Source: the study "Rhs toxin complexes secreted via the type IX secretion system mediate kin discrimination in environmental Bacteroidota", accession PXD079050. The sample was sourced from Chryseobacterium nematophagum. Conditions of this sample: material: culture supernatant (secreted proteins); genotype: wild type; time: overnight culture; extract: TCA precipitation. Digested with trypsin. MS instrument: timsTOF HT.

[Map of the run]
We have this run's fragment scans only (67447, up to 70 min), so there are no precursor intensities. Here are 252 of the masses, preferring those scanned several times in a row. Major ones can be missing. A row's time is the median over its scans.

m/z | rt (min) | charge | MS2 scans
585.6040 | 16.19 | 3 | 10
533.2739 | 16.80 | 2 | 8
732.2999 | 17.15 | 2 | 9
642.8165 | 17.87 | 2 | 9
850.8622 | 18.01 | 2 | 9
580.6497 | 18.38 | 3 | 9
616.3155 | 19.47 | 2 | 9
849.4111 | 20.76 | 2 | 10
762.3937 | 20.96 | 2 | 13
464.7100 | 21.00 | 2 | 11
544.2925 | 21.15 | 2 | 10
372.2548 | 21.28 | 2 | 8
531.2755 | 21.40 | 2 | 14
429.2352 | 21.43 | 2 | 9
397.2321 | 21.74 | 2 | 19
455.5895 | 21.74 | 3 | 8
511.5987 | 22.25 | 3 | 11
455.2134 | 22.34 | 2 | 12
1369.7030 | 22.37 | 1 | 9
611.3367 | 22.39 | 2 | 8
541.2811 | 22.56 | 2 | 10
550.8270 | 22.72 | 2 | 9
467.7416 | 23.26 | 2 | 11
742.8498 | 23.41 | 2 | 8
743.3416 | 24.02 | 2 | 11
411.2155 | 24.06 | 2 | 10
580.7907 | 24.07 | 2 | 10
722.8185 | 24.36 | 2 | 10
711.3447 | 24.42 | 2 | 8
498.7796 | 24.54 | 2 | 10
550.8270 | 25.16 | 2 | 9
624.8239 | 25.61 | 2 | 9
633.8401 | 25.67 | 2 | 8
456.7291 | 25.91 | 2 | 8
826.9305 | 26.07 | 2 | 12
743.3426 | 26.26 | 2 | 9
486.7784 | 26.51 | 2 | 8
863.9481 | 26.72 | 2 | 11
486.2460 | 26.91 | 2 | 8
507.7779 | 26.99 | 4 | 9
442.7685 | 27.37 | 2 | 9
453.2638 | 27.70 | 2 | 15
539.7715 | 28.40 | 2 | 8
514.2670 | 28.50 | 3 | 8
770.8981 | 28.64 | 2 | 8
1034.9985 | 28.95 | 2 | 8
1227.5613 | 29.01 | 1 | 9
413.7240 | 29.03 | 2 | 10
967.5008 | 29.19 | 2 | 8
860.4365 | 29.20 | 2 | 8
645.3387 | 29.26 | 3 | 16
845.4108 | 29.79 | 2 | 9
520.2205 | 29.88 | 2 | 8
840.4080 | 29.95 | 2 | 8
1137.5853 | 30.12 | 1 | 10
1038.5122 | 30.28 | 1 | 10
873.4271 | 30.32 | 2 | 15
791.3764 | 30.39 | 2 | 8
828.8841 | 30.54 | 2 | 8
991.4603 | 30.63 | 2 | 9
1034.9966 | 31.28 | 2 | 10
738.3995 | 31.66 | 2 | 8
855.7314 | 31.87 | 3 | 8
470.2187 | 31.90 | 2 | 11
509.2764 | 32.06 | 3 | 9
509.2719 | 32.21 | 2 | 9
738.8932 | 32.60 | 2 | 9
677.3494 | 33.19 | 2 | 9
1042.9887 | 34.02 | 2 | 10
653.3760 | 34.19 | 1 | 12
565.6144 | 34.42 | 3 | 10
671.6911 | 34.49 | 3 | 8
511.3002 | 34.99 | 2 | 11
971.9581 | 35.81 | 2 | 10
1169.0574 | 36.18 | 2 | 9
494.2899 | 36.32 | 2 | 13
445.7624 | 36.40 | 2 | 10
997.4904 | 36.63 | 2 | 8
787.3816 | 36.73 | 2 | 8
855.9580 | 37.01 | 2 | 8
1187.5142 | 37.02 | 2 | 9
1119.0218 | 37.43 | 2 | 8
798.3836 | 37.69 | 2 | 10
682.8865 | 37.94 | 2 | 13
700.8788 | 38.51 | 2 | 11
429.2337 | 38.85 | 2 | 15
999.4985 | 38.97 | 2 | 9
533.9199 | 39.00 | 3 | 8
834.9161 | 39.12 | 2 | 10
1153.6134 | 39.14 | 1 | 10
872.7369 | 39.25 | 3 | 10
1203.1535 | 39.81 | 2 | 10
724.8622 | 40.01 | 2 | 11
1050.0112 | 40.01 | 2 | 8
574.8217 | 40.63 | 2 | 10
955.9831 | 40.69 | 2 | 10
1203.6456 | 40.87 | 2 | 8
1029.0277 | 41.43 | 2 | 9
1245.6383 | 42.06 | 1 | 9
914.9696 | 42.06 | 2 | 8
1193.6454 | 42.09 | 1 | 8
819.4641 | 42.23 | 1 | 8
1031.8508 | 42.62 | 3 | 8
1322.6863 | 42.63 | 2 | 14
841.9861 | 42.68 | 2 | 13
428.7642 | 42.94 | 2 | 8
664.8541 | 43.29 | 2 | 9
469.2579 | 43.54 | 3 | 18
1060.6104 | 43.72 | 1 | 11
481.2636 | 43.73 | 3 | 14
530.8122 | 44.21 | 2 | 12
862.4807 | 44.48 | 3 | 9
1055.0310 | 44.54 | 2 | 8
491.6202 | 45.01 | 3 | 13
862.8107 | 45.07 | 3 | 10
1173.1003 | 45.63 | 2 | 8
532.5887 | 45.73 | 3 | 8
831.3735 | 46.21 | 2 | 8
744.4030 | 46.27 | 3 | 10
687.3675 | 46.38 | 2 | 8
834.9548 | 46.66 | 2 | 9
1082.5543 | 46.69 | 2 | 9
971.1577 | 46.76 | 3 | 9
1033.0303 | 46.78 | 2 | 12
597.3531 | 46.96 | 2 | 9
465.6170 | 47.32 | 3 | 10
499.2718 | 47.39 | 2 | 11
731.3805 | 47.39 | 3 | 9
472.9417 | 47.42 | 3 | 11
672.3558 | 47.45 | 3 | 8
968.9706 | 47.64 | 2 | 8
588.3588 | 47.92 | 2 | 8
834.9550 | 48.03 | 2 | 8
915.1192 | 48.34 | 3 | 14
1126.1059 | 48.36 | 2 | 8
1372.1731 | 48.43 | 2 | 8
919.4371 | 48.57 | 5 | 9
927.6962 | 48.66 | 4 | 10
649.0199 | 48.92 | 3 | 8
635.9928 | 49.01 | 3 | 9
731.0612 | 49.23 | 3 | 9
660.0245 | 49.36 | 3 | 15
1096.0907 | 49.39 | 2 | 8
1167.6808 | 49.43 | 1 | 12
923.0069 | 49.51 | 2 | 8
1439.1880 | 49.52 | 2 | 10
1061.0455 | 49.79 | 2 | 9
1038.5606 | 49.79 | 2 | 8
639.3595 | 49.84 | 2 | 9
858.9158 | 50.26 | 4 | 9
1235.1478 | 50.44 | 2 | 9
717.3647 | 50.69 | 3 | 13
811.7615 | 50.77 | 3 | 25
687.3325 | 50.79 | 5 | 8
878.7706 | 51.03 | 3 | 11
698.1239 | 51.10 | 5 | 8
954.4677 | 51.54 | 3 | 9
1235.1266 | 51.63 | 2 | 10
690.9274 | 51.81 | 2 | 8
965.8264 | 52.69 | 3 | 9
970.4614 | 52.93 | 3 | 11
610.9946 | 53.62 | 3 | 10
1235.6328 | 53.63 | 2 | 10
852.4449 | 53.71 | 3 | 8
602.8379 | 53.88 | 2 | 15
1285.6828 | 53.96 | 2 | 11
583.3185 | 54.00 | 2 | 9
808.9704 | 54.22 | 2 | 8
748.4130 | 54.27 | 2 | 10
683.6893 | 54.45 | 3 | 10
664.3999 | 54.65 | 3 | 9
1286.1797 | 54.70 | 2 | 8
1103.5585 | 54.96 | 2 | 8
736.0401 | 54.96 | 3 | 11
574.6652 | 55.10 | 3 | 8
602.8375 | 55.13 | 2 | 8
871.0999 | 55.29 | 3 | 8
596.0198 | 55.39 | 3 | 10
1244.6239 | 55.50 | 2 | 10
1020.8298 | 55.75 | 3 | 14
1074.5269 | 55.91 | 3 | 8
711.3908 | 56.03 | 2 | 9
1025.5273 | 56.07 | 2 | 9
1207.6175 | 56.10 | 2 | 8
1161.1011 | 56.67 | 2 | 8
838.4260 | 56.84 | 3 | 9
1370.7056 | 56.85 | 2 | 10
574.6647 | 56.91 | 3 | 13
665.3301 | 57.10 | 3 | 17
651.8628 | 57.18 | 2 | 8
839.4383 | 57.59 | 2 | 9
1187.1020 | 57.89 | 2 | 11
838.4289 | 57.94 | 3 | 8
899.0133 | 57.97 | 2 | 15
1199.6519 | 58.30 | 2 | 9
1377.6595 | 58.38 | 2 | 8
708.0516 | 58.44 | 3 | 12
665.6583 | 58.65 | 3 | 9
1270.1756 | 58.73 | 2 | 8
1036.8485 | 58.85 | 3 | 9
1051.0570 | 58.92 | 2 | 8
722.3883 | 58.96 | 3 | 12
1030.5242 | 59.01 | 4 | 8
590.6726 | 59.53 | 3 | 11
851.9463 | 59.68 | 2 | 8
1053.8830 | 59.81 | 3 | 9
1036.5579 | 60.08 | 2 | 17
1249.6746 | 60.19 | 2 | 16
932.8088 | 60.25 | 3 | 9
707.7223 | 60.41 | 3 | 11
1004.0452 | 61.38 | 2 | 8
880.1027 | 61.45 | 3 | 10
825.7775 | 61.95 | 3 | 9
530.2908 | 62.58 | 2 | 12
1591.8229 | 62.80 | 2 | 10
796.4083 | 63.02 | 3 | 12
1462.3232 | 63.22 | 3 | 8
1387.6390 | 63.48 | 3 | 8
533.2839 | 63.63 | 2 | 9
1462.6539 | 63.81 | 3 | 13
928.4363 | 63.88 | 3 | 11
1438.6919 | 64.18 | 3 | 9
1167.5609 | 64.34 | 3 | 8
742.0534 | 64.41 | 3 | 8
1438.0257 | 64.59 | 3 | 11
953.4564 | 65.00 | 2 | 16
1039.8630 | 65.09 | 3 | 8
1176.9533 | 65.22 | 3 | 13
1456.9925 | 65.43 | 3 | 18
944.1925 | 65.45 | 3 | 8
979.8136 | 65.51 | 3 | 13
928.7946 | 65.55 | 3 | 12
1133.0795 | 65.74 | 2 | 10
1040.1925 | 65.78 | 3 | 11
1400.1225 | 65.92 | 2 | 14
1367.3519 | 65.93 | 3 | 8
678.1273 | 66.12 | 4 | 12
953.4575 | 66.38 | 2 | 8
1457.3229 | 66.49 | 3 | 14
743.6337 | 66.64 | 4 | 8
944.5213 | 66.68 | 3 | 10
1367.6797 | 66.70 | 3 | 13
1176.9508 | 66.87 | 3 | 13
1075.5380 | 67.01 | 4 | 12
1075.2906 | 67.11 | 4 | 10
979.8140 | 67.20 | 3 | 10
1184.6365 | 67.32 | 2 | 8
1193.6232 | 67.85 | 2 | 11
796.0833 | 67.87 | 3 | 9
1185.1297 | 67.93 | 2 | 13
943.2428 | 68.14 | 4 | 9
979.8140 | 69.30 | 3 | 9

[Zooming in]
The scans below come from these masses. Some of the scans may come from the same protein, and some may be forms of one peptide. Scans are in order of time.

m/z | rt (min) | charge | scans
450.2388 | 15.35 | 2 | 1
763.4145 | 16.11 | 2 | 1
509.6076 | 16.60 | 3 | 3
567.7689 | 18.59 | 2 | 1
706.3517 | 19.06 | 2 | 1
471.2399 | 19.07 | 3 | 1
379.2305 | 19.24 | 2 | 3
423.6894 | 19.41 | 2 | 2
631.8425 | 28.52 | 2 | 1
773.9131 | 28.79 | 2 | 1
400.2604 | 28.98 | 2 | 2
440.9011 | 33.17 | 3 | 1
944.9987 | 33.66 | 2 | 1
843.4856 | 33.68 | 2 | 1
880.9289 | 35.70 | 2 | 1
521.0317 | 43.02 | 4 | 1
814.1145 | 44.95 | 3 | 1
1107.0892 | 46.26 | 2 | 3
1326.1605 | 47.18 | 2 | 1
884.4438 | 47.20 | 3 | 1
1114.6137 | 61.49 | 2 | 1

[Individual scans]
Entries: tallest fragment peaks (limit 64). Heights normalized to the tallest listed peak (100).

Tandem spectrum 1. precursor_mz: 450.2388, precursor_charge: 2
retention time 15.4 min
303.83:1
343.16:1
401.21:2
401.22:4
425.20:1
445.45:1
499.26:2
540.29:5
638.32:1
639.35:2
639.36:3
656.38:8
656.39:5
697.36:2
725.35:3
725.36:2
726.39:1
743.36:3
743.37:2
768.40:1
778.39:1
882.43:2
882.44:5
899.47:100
Best hit: NEVRPER
Est. probability: 0.99
Also possible: n/a
Source protein: RHS repeat-associated core domain-containing protein (D1632_15395, A0A3M7L9P9)
Fragment assignments:
- 899.47: precursor
- 656.38: y5
- 540.29: y4-NH3
- 401.22: y3
- 639.36: y5-NH3
- 499.26: b4
- 725.36: b6
- 697.36: a6
- 768.40: y6-NH3
- 343.16: b3

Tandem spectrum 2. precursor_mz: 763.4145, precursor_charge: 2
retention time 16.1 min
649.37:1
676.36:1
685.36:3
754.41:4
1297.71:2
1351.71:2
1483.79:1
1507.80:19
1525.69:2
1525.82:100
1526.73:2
Best hit: LDNKRNEVRPER
Est. probability: 0.60
Also possible: n/a
Source protein: RHS repeat-associated core domain-containing protein (D1632_15395, A0A3M7L9P9), if the peptide is right
Fragment assignments:
- 1525.82: precursor
- 754.41: precursor-H2O++
- 1351.71: b11
- 1297.71: y10
- 649.37: y10++
- 676.36: b11++

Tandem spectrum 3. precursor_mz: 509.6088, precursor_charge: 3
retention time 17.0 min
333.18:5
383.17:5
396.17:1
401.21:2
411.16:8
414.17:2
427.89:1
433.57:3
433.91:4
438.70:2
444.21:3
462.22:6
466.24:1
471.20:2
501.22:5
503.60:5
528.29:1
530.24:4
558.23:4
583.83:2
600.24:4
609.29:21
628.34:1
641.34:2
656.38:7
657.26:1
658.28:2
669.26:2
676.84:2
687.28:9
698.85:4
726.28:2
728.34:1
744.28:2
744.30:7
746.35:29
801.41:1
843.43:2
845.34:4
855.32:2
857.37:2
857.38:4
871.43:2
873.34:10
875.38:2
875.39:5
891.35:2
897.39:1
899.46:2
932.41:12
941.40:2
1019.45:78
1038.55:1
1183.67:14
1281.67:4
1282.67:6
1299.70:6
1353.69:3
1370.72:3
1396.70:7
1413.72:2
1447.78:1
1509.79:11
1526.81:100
Best hit: LDN(+0.98)KRNEVRPER
Est. probability: 0.90
Also possible: n/a
Source protein: RHS repeat-associated core domain-containing protein (D1632_15395, A0A3M7L9P9)
Fragment assignments:
- 1526.81: precursor
- 1183.67: y9
- 1396.70: y11-NH3
- 656.38: y5
- 1282.67: y10-NH3 13C
- 503.60: precursor-H2O+++
- 1281.67: y10-NH3
- 433.91: y10+++ 13C
- 698.85: y11-NH3++
- 433.57: y10+++
- 641.34: y10-NH3++
- 871.43: b7
- 843.43: a7
- 899.46: y7
- 676.84: b11++
- 1413.72: y11
- 583.83: y9-NH3++
- 401.21: y3
- 1038.55: y8-NH3
- 528.29: y8++
- 628.34: b5

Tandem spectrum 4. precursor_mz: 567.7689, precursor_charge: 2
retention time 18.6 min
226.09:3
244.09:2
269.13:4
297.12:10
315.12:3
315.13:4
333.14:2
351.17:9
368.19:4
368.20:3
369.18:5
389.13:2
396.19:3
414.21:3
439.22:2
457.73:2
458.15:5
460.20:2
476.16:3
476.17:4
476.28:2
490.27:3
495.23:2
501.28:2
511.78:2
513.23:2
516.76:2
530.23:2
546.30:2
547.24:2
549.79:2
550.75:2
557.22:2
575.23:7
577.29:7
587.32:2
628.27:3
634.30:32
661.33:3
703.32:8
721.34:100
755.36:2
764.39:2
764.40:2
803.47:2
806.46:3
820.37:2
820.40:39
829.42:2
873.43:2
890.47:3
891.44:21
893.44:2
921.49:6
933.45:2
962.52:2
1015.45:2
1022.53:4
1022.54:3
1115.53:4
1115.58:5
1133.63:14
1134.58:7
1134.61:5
Best hit: ENAVSGSEDVK
Est. probability: 0.99
Also possible: n/a
Source protein: Electron transfer flavoprotein subunit alpha/FixB family protein (D1632_11845, A0A3M7L8H5)
Fragment assignments:
- 721.34: y7
- 820.40: y8
- 634.30: y6
- 891.44: y9
- 297.12: b3-H2O
- 703.32: y7-H2O
- 577.29: y5
- 315.13: b3
- 226.09: b2-H2O
- 396.19: b4-H2O
- 389.13: internal GSED
- 873.43: y9-H2O
- 244.09: b2

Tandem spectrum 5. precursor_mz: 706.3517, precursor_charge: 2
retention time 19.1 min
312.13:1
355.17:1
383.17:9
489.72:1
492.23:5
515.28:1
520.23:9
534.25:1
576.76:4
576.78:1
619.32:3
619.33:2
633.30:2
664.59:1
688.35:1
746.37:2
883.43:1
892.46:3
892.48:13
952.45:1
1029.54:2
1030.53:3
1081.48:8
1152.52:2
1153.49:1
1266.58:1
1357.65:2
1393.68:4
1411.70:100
Best hit: SSHAHPTYAEAIK
Est. probability: 0.99
Also possible: n/a
Source protein: Dihydrolipoyl dehydrogenase (lpdA, A0A3M7TIV1)
Fragment assignments:
- 1411.70: precursor
- 892.48: y8
- 520.23: b5
- 383.17: b4
- 1081.48: b10
- 576.76: b11++
- 619.32: y11++
- 1152.52: b11
- 1029.54: y9
- 633.30: b12++
- 515.28: y9++
- 312.13: b3

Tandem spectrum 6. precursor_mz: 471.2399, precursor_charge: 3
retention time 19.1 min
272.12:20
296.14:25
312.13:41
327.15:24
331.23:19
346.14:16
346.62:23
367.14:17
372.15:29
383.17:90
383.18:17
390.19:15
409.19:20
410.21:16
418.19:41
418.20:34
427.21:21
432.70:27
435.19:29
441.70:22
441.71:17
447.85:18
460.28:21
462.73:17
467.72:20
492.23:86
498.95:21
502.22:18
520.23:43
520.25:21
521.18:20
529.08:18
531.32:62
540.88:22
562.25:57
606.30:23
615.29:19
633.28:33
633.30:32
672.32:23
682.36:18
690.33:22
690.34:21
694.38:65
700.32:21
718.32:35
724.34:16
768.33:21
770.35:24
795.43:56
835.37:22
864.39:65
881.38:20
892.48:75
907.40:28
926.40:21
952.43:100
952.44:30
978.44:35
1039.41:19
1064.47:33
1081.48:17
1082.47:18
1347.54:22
The same neutral mass as scan 5, at another charge and at about the same time. Recurring here: that scan's b3, b4, b5, b10, b12++ and y8.
Best hit: SSHAHPTYAEAIK
Est. probability: 0.99
Also possible: n/a
Source protein: Dihydrolipoyl dehydrogenase (lpdA, A0A3M7TIV1)
Fragment assignments:
- 952.43: b9
- 383.17: b4
- 492.23: a5
- 892.48: y8
- 694.38: y6
- 531.32: y5
- 562.25: internal PTYAE
- 795.43: y7
- 520.23: b5
- 312.13: b3
- 718.32: b7
- 633.30: b12++
- 435.19: internal YAEA
- 296.14: internal SHA
- 690.33: a7
- 700.32: b7-H2O
- 460.28: y4
- 881.38: b8
- 467.72: b9-H2O++
- 331.23: y3
- 502.22: b5-H2O
- 1081.48: b10

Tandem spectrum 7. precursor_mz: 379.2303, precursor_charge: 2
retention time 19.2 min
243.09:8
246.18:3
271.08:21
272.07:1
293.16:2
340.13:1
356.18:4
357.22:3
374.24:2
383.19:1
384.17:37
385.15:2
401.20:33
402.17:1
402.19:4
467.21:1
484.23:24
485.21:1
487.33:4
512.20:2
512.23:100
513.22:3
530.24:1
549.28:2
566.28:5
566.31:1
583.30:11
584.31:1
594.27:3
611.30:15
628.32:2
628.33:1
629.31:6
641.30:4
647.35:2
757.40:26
Best hit: unknown

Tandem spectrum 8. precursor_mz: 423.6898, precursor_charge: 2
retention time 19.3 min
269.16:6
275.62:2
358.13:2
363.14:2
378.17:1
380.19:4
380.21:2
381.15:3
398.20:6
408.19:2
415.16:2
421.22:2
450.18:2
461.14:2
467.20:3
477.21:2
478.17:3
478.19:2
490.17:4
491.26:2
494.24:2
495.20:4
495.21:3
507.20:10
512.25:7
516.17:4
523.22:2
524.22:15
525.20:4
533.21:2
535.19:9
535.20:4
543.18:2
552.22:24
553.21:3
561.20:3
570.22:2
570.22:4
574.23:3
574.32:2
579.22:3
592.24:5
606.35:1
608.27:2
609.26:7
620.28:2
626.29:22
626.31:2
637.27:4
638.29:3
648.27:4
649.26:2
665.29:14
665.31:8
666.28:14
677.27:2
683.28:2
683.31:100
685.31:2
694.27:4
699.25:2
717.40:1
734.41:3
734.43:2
Best hit: YGNNEHI
Est. probability: 0.99
Also possible: n/a
Source protein: RHS repeat-associated core domain-containing protein (D1632_15395, A0A3M7L9P9)
Fragment assignments:
- 683.31: y6
- 626.29: y5
- 666.28: y6-NH3
- 665.31: y6-H2O
- 609.26: y5-NH3
- 512.25: y4
- 269.16: y2
- 398.20: y3
- 380.19: y3-H2O
- 495.20: internal NNEH
- 381.15: internal NEH
- 561.20: b5-NH3
- 358.13: internal NNE
- 608.27: y5-H2O
- 415.16: internal GNNE

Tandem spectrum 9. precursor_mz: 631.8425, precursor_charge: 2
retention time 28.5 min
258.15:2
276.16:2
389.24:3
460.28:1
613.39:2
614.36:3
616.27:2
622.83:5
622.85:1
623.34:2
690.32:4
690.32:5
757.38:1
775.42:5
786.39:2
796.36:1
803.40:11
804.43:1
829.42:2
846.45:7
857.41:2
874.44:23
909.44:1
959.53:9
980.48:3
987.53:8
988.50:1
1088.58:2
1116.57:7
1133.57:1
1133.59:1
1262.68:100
Best hit: RPYTDGLALEK
Est. probability: 0.99
Also possible: n/a
Source protein: Dihydrolipoyl dehydrogenase (lpdA, A0A3M7TIV1)
Fragment assignments:
- 1262.68: precursor
- 874.44: b8
- 803.40: b7
- 959.53: a9
- 987.53: b9
- 1116.57: b10
- 846.45: y8
- 622.83: precursor-H2O++
- 690.32: b6
- 389.24: y3
- 258.15: y2-H2O
- 786.39: b7-NH3
- 829.42: y8-NH3
- 616.27: b5-NH3
- 1088.58: y10-H2O
- 857.41: b8-NH3
- 276.16: y2
- 460.28: y4

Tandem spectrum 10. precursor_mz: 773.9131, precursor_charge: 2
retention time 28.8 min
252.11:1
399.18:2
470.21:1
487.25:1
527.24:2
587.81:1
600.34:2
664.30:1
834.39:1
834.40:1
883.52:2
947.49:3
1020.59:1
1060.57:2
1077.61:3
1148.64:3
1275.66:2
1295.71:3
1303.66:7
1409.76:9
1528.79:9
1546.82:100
Best hit: HNFAGHGIIINEPK
Est. probability: 0.99
Also possible: n/a
Source protein: Dihydrolipoyl dehydrogenase (lpdA, A0A3M7TIV1)
Fragment assignments:
- 1546.82: precursor
- 1409.76: y13
- 1303.66: b12
- 1295.71: y12
- 947.49: b9
- 1148.64: y11
- 1077.61: y10
- 883.52: y8
- 1060.57: b10
- 399.18: b3
- 1275.66: a12
- 527.24: b5
- 600.34: y5
- 487.25: y4
- 587.81: b11++
- 470.21: b4
- 252.11: b2
- 664.30: b6
- 1020.59: y9
- 834.40: b8

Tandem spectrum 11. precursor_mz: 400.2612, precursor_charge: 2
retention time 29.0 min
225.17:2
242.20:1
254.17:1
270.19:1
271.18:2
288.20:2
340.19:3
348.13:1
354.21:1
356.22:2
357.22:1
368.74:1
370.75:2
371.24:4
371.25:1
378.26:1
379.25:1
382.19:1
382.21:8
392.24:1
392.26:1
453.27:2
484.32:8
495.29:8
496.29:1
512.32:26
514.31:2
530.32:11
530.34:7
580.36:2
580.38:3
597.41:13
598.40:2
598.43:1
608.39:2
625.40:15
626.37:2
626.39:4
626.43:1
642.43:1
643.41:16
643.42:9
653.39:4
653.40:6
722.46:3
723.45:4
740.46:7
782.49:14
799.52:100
Best hit: not identified

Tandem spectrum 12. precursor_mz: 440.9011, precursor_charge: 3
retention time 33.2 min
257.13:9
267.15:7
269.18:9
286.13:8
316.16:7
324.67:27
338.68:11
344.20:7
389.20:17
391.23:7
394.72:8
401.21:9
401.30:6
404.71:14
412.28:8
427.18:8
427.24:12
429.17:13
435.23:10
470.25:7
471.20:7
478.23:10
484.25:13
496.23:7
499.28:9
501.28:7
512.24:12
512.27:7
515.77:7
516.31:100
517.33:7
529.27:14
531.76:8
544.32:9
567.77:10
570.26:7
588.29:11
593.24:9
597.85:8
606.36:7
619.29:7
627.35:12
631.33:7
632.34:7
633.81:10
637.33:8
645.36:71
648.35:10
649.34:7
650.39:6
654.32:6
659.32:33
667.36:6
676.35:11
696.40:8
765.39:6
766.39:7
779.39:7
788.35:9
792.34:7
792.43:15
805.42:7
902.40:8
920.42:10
Best hit: KRDEFEDLLR
Est. probability: 0.90
Also possible: n/a
Source protein: Diaminopimelate decarboxylase (lysA, A0A3M7TKQ9)
Fragment assignments:
- 516.31: y4
- 645.36: y5
- 659.32: b5-NH3
- 792.43: y6
- 529.27: b4
- 512.24: b4-NH3
- 627.35: y5-H2O
- 588.29: y9-NH3++
- 676.35: b5
- 338.68: b5++
- 648.35: a5
- 920.42: b7
- 435.23: precursor-NH3+++
- 499.28: y4-NH3
- 788.35: b6-NH3
- 902.40: b7-H2O
- 501.28: a4

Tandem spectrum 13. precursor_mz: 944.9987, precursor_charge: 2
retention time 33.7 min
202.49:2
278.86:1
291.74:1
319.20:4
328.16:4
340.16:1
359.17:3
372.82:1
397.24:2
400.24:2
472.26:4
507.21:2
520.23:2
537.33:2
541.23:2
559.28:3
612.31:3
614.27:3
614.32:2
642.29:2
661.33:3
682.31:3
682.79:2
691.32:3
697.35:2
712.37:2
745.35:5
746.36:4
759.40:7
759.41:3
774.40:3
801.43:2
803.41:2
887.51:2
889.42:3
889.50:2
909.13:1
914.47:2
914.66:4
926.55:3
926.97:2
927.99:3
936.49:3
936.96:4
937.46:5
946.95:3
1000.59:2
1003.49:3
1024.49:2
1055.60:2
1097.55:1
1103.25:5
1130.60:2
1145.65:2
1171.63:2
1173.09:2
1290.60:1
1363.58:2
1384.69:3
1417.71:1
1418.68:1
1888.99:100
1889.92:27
Best hit: ISRDSSILLM(+15.99)RENNPK
Est. probability: 0.60
Also possible: n/a
Source protein: Protein nucleotidyltransferase YdiU (ydiU, A0A3M7TJS1), if the peptide is right
Fragment assignments:
- 1888.99: precursor
- 759.40: b7
- 472.26: b4
- 936.49: precursor-NH3++
- 559.28: b5
- 1130.60: y9

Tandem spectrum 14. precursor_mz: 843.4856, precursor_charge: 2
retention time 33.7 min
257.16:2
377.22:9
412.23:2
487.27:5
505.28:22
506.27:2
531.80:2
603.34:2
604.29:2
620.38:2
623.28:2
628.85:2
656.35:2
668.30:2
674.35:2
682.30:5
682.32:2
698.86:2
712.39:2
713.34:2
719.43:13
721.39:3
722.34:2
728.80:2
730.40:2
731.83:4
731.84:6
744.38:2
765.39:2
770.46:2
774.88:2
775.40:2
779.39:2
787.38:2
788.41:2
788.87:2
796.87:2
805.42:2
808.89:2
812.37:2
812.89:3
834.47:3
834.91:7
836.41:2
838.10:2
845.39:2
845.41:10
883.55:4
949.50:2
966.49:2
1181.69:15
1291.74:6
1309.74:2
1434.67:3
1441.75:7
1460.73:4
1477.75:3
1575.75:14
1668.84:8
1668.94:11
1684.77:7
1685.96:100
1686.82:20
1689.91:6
Best hit: FTKQPNSPNIVTIVK
Est. probability: 0.90
Also possible: n/a
Source protein: Lipoprotein (D1632_01050, A0A3M7LEY9)
Fragment assignments:
- 1685.96: precursor
- 505.28: b4
- 1181.69: y11
- 719.43: y13++
- 377.22: b3
- 1291.74: y12-H2O
- 487.27: b4-H2O
- 1309.74: y12

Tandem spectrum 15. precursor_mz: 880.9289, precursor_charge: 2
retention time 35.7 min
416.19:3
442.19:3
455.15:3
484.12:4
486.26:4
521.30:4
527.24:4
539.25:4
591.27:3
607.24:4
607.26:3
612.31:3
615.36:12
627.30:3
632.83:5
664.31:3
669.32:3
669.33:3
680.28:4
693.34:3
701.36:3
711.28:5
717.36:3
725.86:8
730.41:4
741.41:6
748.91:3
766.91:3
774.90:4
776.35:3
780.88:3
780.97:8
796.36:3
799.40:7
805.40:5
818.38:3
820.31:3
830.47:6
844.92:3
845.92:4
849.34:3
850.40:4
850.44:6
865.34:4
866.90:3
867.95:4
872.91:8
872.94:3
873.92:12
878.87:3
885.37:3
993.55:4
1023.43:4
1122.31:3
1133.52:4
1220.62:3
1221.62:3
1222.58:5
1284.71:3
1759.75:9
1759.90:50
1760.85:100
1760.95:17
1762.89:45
Best hit: YFIDAC(+57.02)YVNPTNRK
Est. probability: 0.90
Also possible: n/a
Source protein: Uncharacterized protein (D1632_15480, A0A3M7LAA5)
Fragment assignments:
- 615.36: y5
- 725.86: y12++
- 799.40: y13++
- 1222.58: y10
- 539.25: b4
- 669.32: y11++

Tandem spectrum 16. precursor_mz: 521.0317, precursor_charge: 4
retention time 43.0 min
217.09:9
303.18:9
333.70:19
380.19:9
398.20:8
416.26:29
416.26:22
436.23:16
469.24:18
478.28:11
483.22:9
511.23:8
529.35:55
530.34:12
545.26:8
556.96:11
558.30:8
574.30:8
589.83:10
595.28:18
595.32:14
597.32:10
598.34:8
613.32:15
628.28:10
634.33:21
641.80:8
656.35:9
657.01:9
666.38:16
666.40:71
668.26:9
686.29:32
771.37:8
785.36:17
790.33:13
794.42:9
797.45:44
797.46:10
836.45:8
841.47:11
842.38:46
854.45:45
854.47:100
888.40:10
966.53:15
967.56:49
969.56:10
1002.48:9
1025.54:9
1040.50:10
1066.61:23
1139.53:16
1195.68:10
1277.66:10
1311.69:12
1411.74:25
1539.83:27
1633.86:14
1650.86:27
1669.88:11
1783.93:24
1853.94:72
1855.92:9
Best hit: IIADEKTDEVLGMHIIGAR
Est. probability: 0.99
Also possible: n/a
Source protein: Dihydrolipoyl dehydrogenase (lpdA, A0A3M7TIV1)
Fragment assignments:
- 854.47: y8
- 666.40: y6
- 529.35: y5
- 967.56: y9
- 797.45: y7
- 1650.86: y15-H2O
- 1539.83: y14
- 1411.74: y13
- 1783.93: y16
- 1066.61: y10
- 416.26: y4
- 634.33: b12-NH3++
- 333.70: y6++
- 595.32: y16+++
- 556.96: y15+++
- 1195.68: y11
- 589.83: y11-NH3++
- 303.18: y3
- 598.34: y11++

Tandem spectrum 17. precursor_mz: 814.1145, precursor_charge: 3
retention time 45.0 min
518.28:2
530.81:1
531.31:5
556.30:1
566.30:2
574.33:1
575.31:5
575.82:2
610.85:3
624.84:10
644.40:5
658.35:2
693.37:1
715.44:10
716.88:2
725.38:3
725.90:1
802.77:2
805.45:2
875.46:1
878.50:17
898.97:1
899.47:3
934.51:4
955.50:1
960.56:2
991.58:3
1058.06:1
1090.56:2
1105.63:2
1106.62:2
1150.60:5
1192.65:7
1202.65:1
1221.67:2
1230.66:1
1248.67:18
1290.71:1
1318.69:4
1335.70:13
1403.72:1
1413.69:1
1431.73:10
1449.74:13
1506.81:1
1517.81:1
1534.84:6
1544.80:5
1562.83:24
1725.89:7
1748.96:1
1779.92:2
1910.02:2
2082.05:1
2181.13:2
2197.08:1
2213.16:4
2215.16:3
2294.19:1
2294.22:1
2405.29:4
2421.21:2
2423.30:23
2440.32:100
Best hit: VKVNDHLQTNVSNIYAIGDVIK
Est. probability: 0.99
Also possible: n/a
Source protein: Dihydrolipoyl dehydrogenase (lpdA, A0A3M7TIV1)
Fragment assignments:
- 2440.32: precursor
- 1562.83: b14
- 1248.67: b11
- 878.50: y8
- 1449.74: b13
- 1335.70: b12
- 715.44: y7
- 624.84: b11++
- 1431.73: b13-H2O
- 1725.89: b15
- 1192.65: y11
- 1534.84: a14
- 531.31: y5
- 1544.80: b14-H2O
- 644.40: y6
- 575.31: b10++
- 2213.16: y20
- 934.51: b8
- 1318.69: b12-NH3
- 725.38: b13++
- 991.58: y9
- 1910.02: b17
- 1105.63: y10
- 518.28: b9++
- 1779.92: b16-NH3
- 2181.13: b20
- 566.30: b10-H2O++
- 1230.66: b11-H2O
- 898.97: b16++
- 2082.05: b19
- 556.30: b5
- 1506.81: y14
- 955.50: b17++
- 2294.22: b21
- 693.37: b6

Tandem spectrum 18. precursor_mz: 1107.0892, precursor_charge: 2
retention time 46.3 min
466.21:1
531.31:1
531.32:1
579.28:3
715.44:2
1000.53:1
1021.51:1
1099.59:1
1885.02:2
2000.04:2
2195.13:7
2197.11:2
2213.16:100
Compared with scan 17, the neutral mass is about 227.16 Da lighter. Shared peaks include scan 17's y5 and y7. Moved by the same mass: scan 17's b6 to 466.21 (b4 here), b11 to 1021.51 (b9 here).
Best hit: VNDHLQTNVSNIYAIGDVIK
Est. probability: 0.90
Also possible: n/a
Source protein: Dihydrolipoyl dehydrogenase (lpdA, A0A3M7TIV1)
Fragment assignments:
- 2213.16: precursor
- 579.28: b5
- 1885.02: y17
- 2000.04: y18
- 715.44: y7
- 466.21: b4
- 1000.53: y18++
- 531.32: y5
- 1021.51: b9

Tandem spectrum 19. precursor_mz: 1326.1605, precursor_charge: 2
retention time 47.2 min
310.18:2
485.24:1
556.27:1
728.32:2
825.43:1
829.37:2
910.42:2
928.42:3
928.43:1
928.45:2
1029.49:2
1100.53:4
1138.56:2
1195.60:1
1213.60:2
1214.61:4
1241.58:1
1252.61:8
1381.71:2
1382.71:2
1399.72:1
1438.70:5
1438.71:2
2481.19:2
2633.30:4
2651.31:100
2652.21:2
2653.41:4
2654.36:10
Best hit: AVADQAGDTVTAISVNPTDSSDLLYK
Est. probability: 0.99
Also possible: n/a
Source protein: Electron transfer flavoprotein subunit alpha/FixB family protein (D1632_11845, A0A3M7L8H5)
Fragment assignments:
- 2651.31: precursor
- 1252.61: y11
- 1438.70: y13
- 1100.53: b12
- 1029.49: b11
- 1138.56: y10
- 2481.19: y24
- 728.32: b8
- 829.37: b9
- 1213.60: b13
- 1382.71: b15-NH3
- 910.42: b10-H2O
- 310.18: y2
- 1381.71: b15-H2O
- 928.43: b10
- 485.24: b5
- 1195.60: b13-H2O
- 556.27: b6
- 1399.72: b15
- 825.43: y7

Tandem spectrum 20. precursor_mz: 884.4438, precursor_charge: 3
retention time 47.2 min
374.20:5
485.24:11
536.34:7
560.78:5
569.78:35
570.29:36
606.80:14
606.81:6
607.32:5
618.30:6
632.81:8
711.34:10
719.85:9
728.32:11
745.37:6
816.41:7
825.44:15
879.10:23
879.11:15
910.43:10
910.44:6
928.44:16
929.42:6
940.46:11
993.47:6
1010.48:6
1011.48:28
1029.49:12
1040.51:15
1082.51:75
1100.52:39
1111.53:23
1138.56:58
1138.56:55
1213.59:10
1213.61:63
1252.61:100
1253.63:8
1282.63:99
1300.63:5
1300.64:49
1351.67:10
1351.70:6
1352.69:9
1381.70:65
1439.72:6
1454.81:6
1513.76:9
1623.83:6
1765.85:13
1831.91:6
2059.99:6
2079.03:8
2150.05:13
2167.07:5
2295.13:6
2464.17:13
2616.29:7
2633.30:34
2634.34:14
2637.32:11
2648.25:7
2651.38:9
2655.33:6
Same neutral mass as scan 19, in a different charge state and at about the same time. Shared peaks include that scan's b8, b10, b11, b12, b13, y7, y10 and y11.
Best hit: AVADQAGDTVTAISVNPTDSSDLLYK
Est. probability: 0.99
Also possible: n/a
Source protein: Electron transfer flavoprotein subunit alpha/FixB family protein (D1632_11845, A0A3M7L8H5)
Fragment assignments:
- 1252.61: y11
- 1282.63: b14-H2O
- 1082.51: b12-H2O
- 1381.70: b15-H2O
- 1213.61: b13
- 1138.56: y10
- 1300.64: b14
- 1100.52: b12
- 570.29: y10++ 13C
- 569.78: y10++
- 1011.48: b11-H2O
- 928.44: b10
- 825.44: y7
- 2464.17: y24-NH3
- 2150.05: y21-NH3
- 1029.49: b11
- 728.32: b8
- 940.46: y8
- 485.24: b5
- 1351.67: y12
- 711.34: y13-NH3++
- 910.43: b10-H2O
- 1513.76: b16
- 719.85: y13++
- 2079.03: y20-NH3
- 536.34: y4
- 2295.13: y22
- 618.30: y11-NH3++
- 560.78: y10-H2O++
- 2167.07: y21

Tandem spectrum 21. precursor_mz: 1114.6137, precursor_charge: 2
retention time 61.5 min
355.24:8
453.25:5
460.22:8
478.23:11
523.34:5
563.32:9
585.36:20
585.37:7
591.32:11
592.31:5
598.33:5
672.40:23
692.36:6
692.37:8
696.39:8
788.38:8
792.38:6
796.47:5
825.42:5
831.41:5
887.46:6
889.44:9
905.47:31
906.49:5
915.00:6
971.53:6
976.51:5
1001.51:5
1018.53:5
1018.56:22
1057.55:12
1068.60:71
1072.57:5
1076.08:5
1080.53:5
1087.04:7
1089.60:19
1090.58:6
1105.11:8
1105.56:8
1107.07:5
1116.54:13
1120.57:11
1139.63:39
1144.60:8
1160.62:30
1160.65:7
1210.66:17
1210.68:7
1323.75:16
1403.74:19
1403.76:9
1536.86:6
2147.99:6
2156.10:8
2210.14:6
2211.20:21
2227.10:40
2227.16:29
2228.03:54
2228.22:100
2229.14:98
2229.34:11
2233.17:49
Best hit: NYSLITNVLAAPEGISPLQ(+0.98)VK
Est. probability: 0.90
Also possible: n/a
Source protein: Electron transfer flavoprotein subunit alpha/FixB family protein (D1632_11845, A0A3M7L8H5)
Fragment assignments:
- 2228.22: precursor
- 1068.60: y10
- 1139.63: y11
- 905.47: b8
- 1160.62: b11
- 672.40: y6
- 1018.56: b9
- 585.36: y5
- 1089.60: b10
- 1210.66: y12
- 1323.75: y13
- 478.23: b4
- 591.32: b5
- 563.32: a5
- 788.38: b7-H2O
- 460.22: b4-H2O
- 692.36: b6
- 1536.86: y15
- 887.46: b8-H2O
- 971.53: y9
- 1001.51: b9-NH3
- 1072.57: b10-NH3

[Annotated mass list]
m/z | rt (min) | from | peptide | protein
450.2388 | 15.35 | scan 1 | NEVRPER | RHS repeat-associated core domain-containing protein (A0A3M7L9P9)
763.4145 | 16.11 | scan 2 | LDNKRNEVRPER (uncertain) | RHS repeat-associated core domain-containing protein (A0A3M7L9P9), if the peptide is right
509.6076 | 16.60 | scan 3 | LDN(+0.98)KRNEVRPER | RHS repeat-associated core domain-containing protein (A0A3M7L9P9)
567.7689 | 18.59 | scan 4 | ENAVSGSEDVK | Electron transfer flavoprotein subunit alpha/FixB family protein (A0A3M7L8H5)
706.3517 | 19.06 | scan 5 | SSHAHPTYAEAIK | lpdA
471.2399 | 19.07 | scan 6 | SSHAHPTYAEAIK | lpdA
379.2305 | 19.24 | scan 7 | unknown | -
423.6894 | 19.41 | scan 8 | YGNNEHI | RHS repeat-associated core domain-containing protein (A0A3M7L9P9)
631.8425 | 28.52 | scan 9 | RPYTDGLALEK | lpdA
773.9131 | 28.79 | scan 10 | HNFAGHGIIINEPK | lpdA
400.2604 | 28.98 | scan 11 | unknown | -
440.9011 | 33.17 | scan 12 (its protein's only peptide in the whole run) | KRDEFEDLLR | lysA (rests on one peptide)
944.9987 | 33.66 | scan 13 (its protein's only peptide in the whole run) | ISRDSSILLM(+15.99)RENNPK (uncertain) | ydiU, if the peptide is right (rests on one peptide)
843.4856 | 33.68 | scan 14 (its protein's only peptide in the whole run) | FTKQPNSPNIVTIVK | Lipoprotein (A0A3M7LEY9) (rests on one peptide)
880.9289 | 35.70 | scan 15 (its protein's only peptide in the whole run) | YFIDAC(+57.02)YVNPTNRK | Uncharacterized protein (A0A3M7LAA5) (rests on one peptide)
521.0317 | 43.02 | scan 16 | IIADEKTDEVLGMHIIGAR | lpdA
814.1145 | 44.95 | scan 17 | VKVNDHLQTNVSNIYAIGDVIK | lpdA
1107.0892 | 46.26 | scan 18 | VNDHLQTNVSNIYAIGDVIK | lpdA
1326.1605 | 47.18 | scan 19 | AVADQAGDTVTAISVNPTDSSDLLYK | Electron transfer flavoprotein subunit alpha/FixB family protein (A0A3M7L8H5)
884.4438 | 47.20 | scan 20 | AVADQAGDTVTAISVNPTDSSDLLYK | Electron transfer flavoprotein subunit alpha/FixB family protein (A0A3M7L8H5)
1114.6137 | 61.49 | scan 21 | NYSLITNVLAAPEGISPLQ(+0.98)VK | Electron transfer flavoprotein subunit alpha/FixB family protein (A0A3M7L8H5)

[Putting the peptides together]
- Scans 1, 3 and 8: 3 peptides of RHS repeat-associated core domain-containing protein (D1632_15395, A0A3M7L9P9). These scans cover residues 1072-1083 and 1091-1097 of its 1097 residues. Scan 2 may belong here too.
- Scans 4, 19, 20 and 21: 3 peptides of Electron transfer flavoprotein subunit alpha/FixB family protein (D1632_11845, A0A3M7L8H5). These scans cover residues 27-52, 107-127 and 159-169 of its 315 residues.
- Scans 5, 6, 9, 10, 16, 17 and 18: 6 peptides of Dihydrolipoyl dehydrogenase (lpdA, A0A3M7TIV1). These scans cover residues 65-78, 274-284, 295-316, 399-417 and 441-453 of its 467 residues.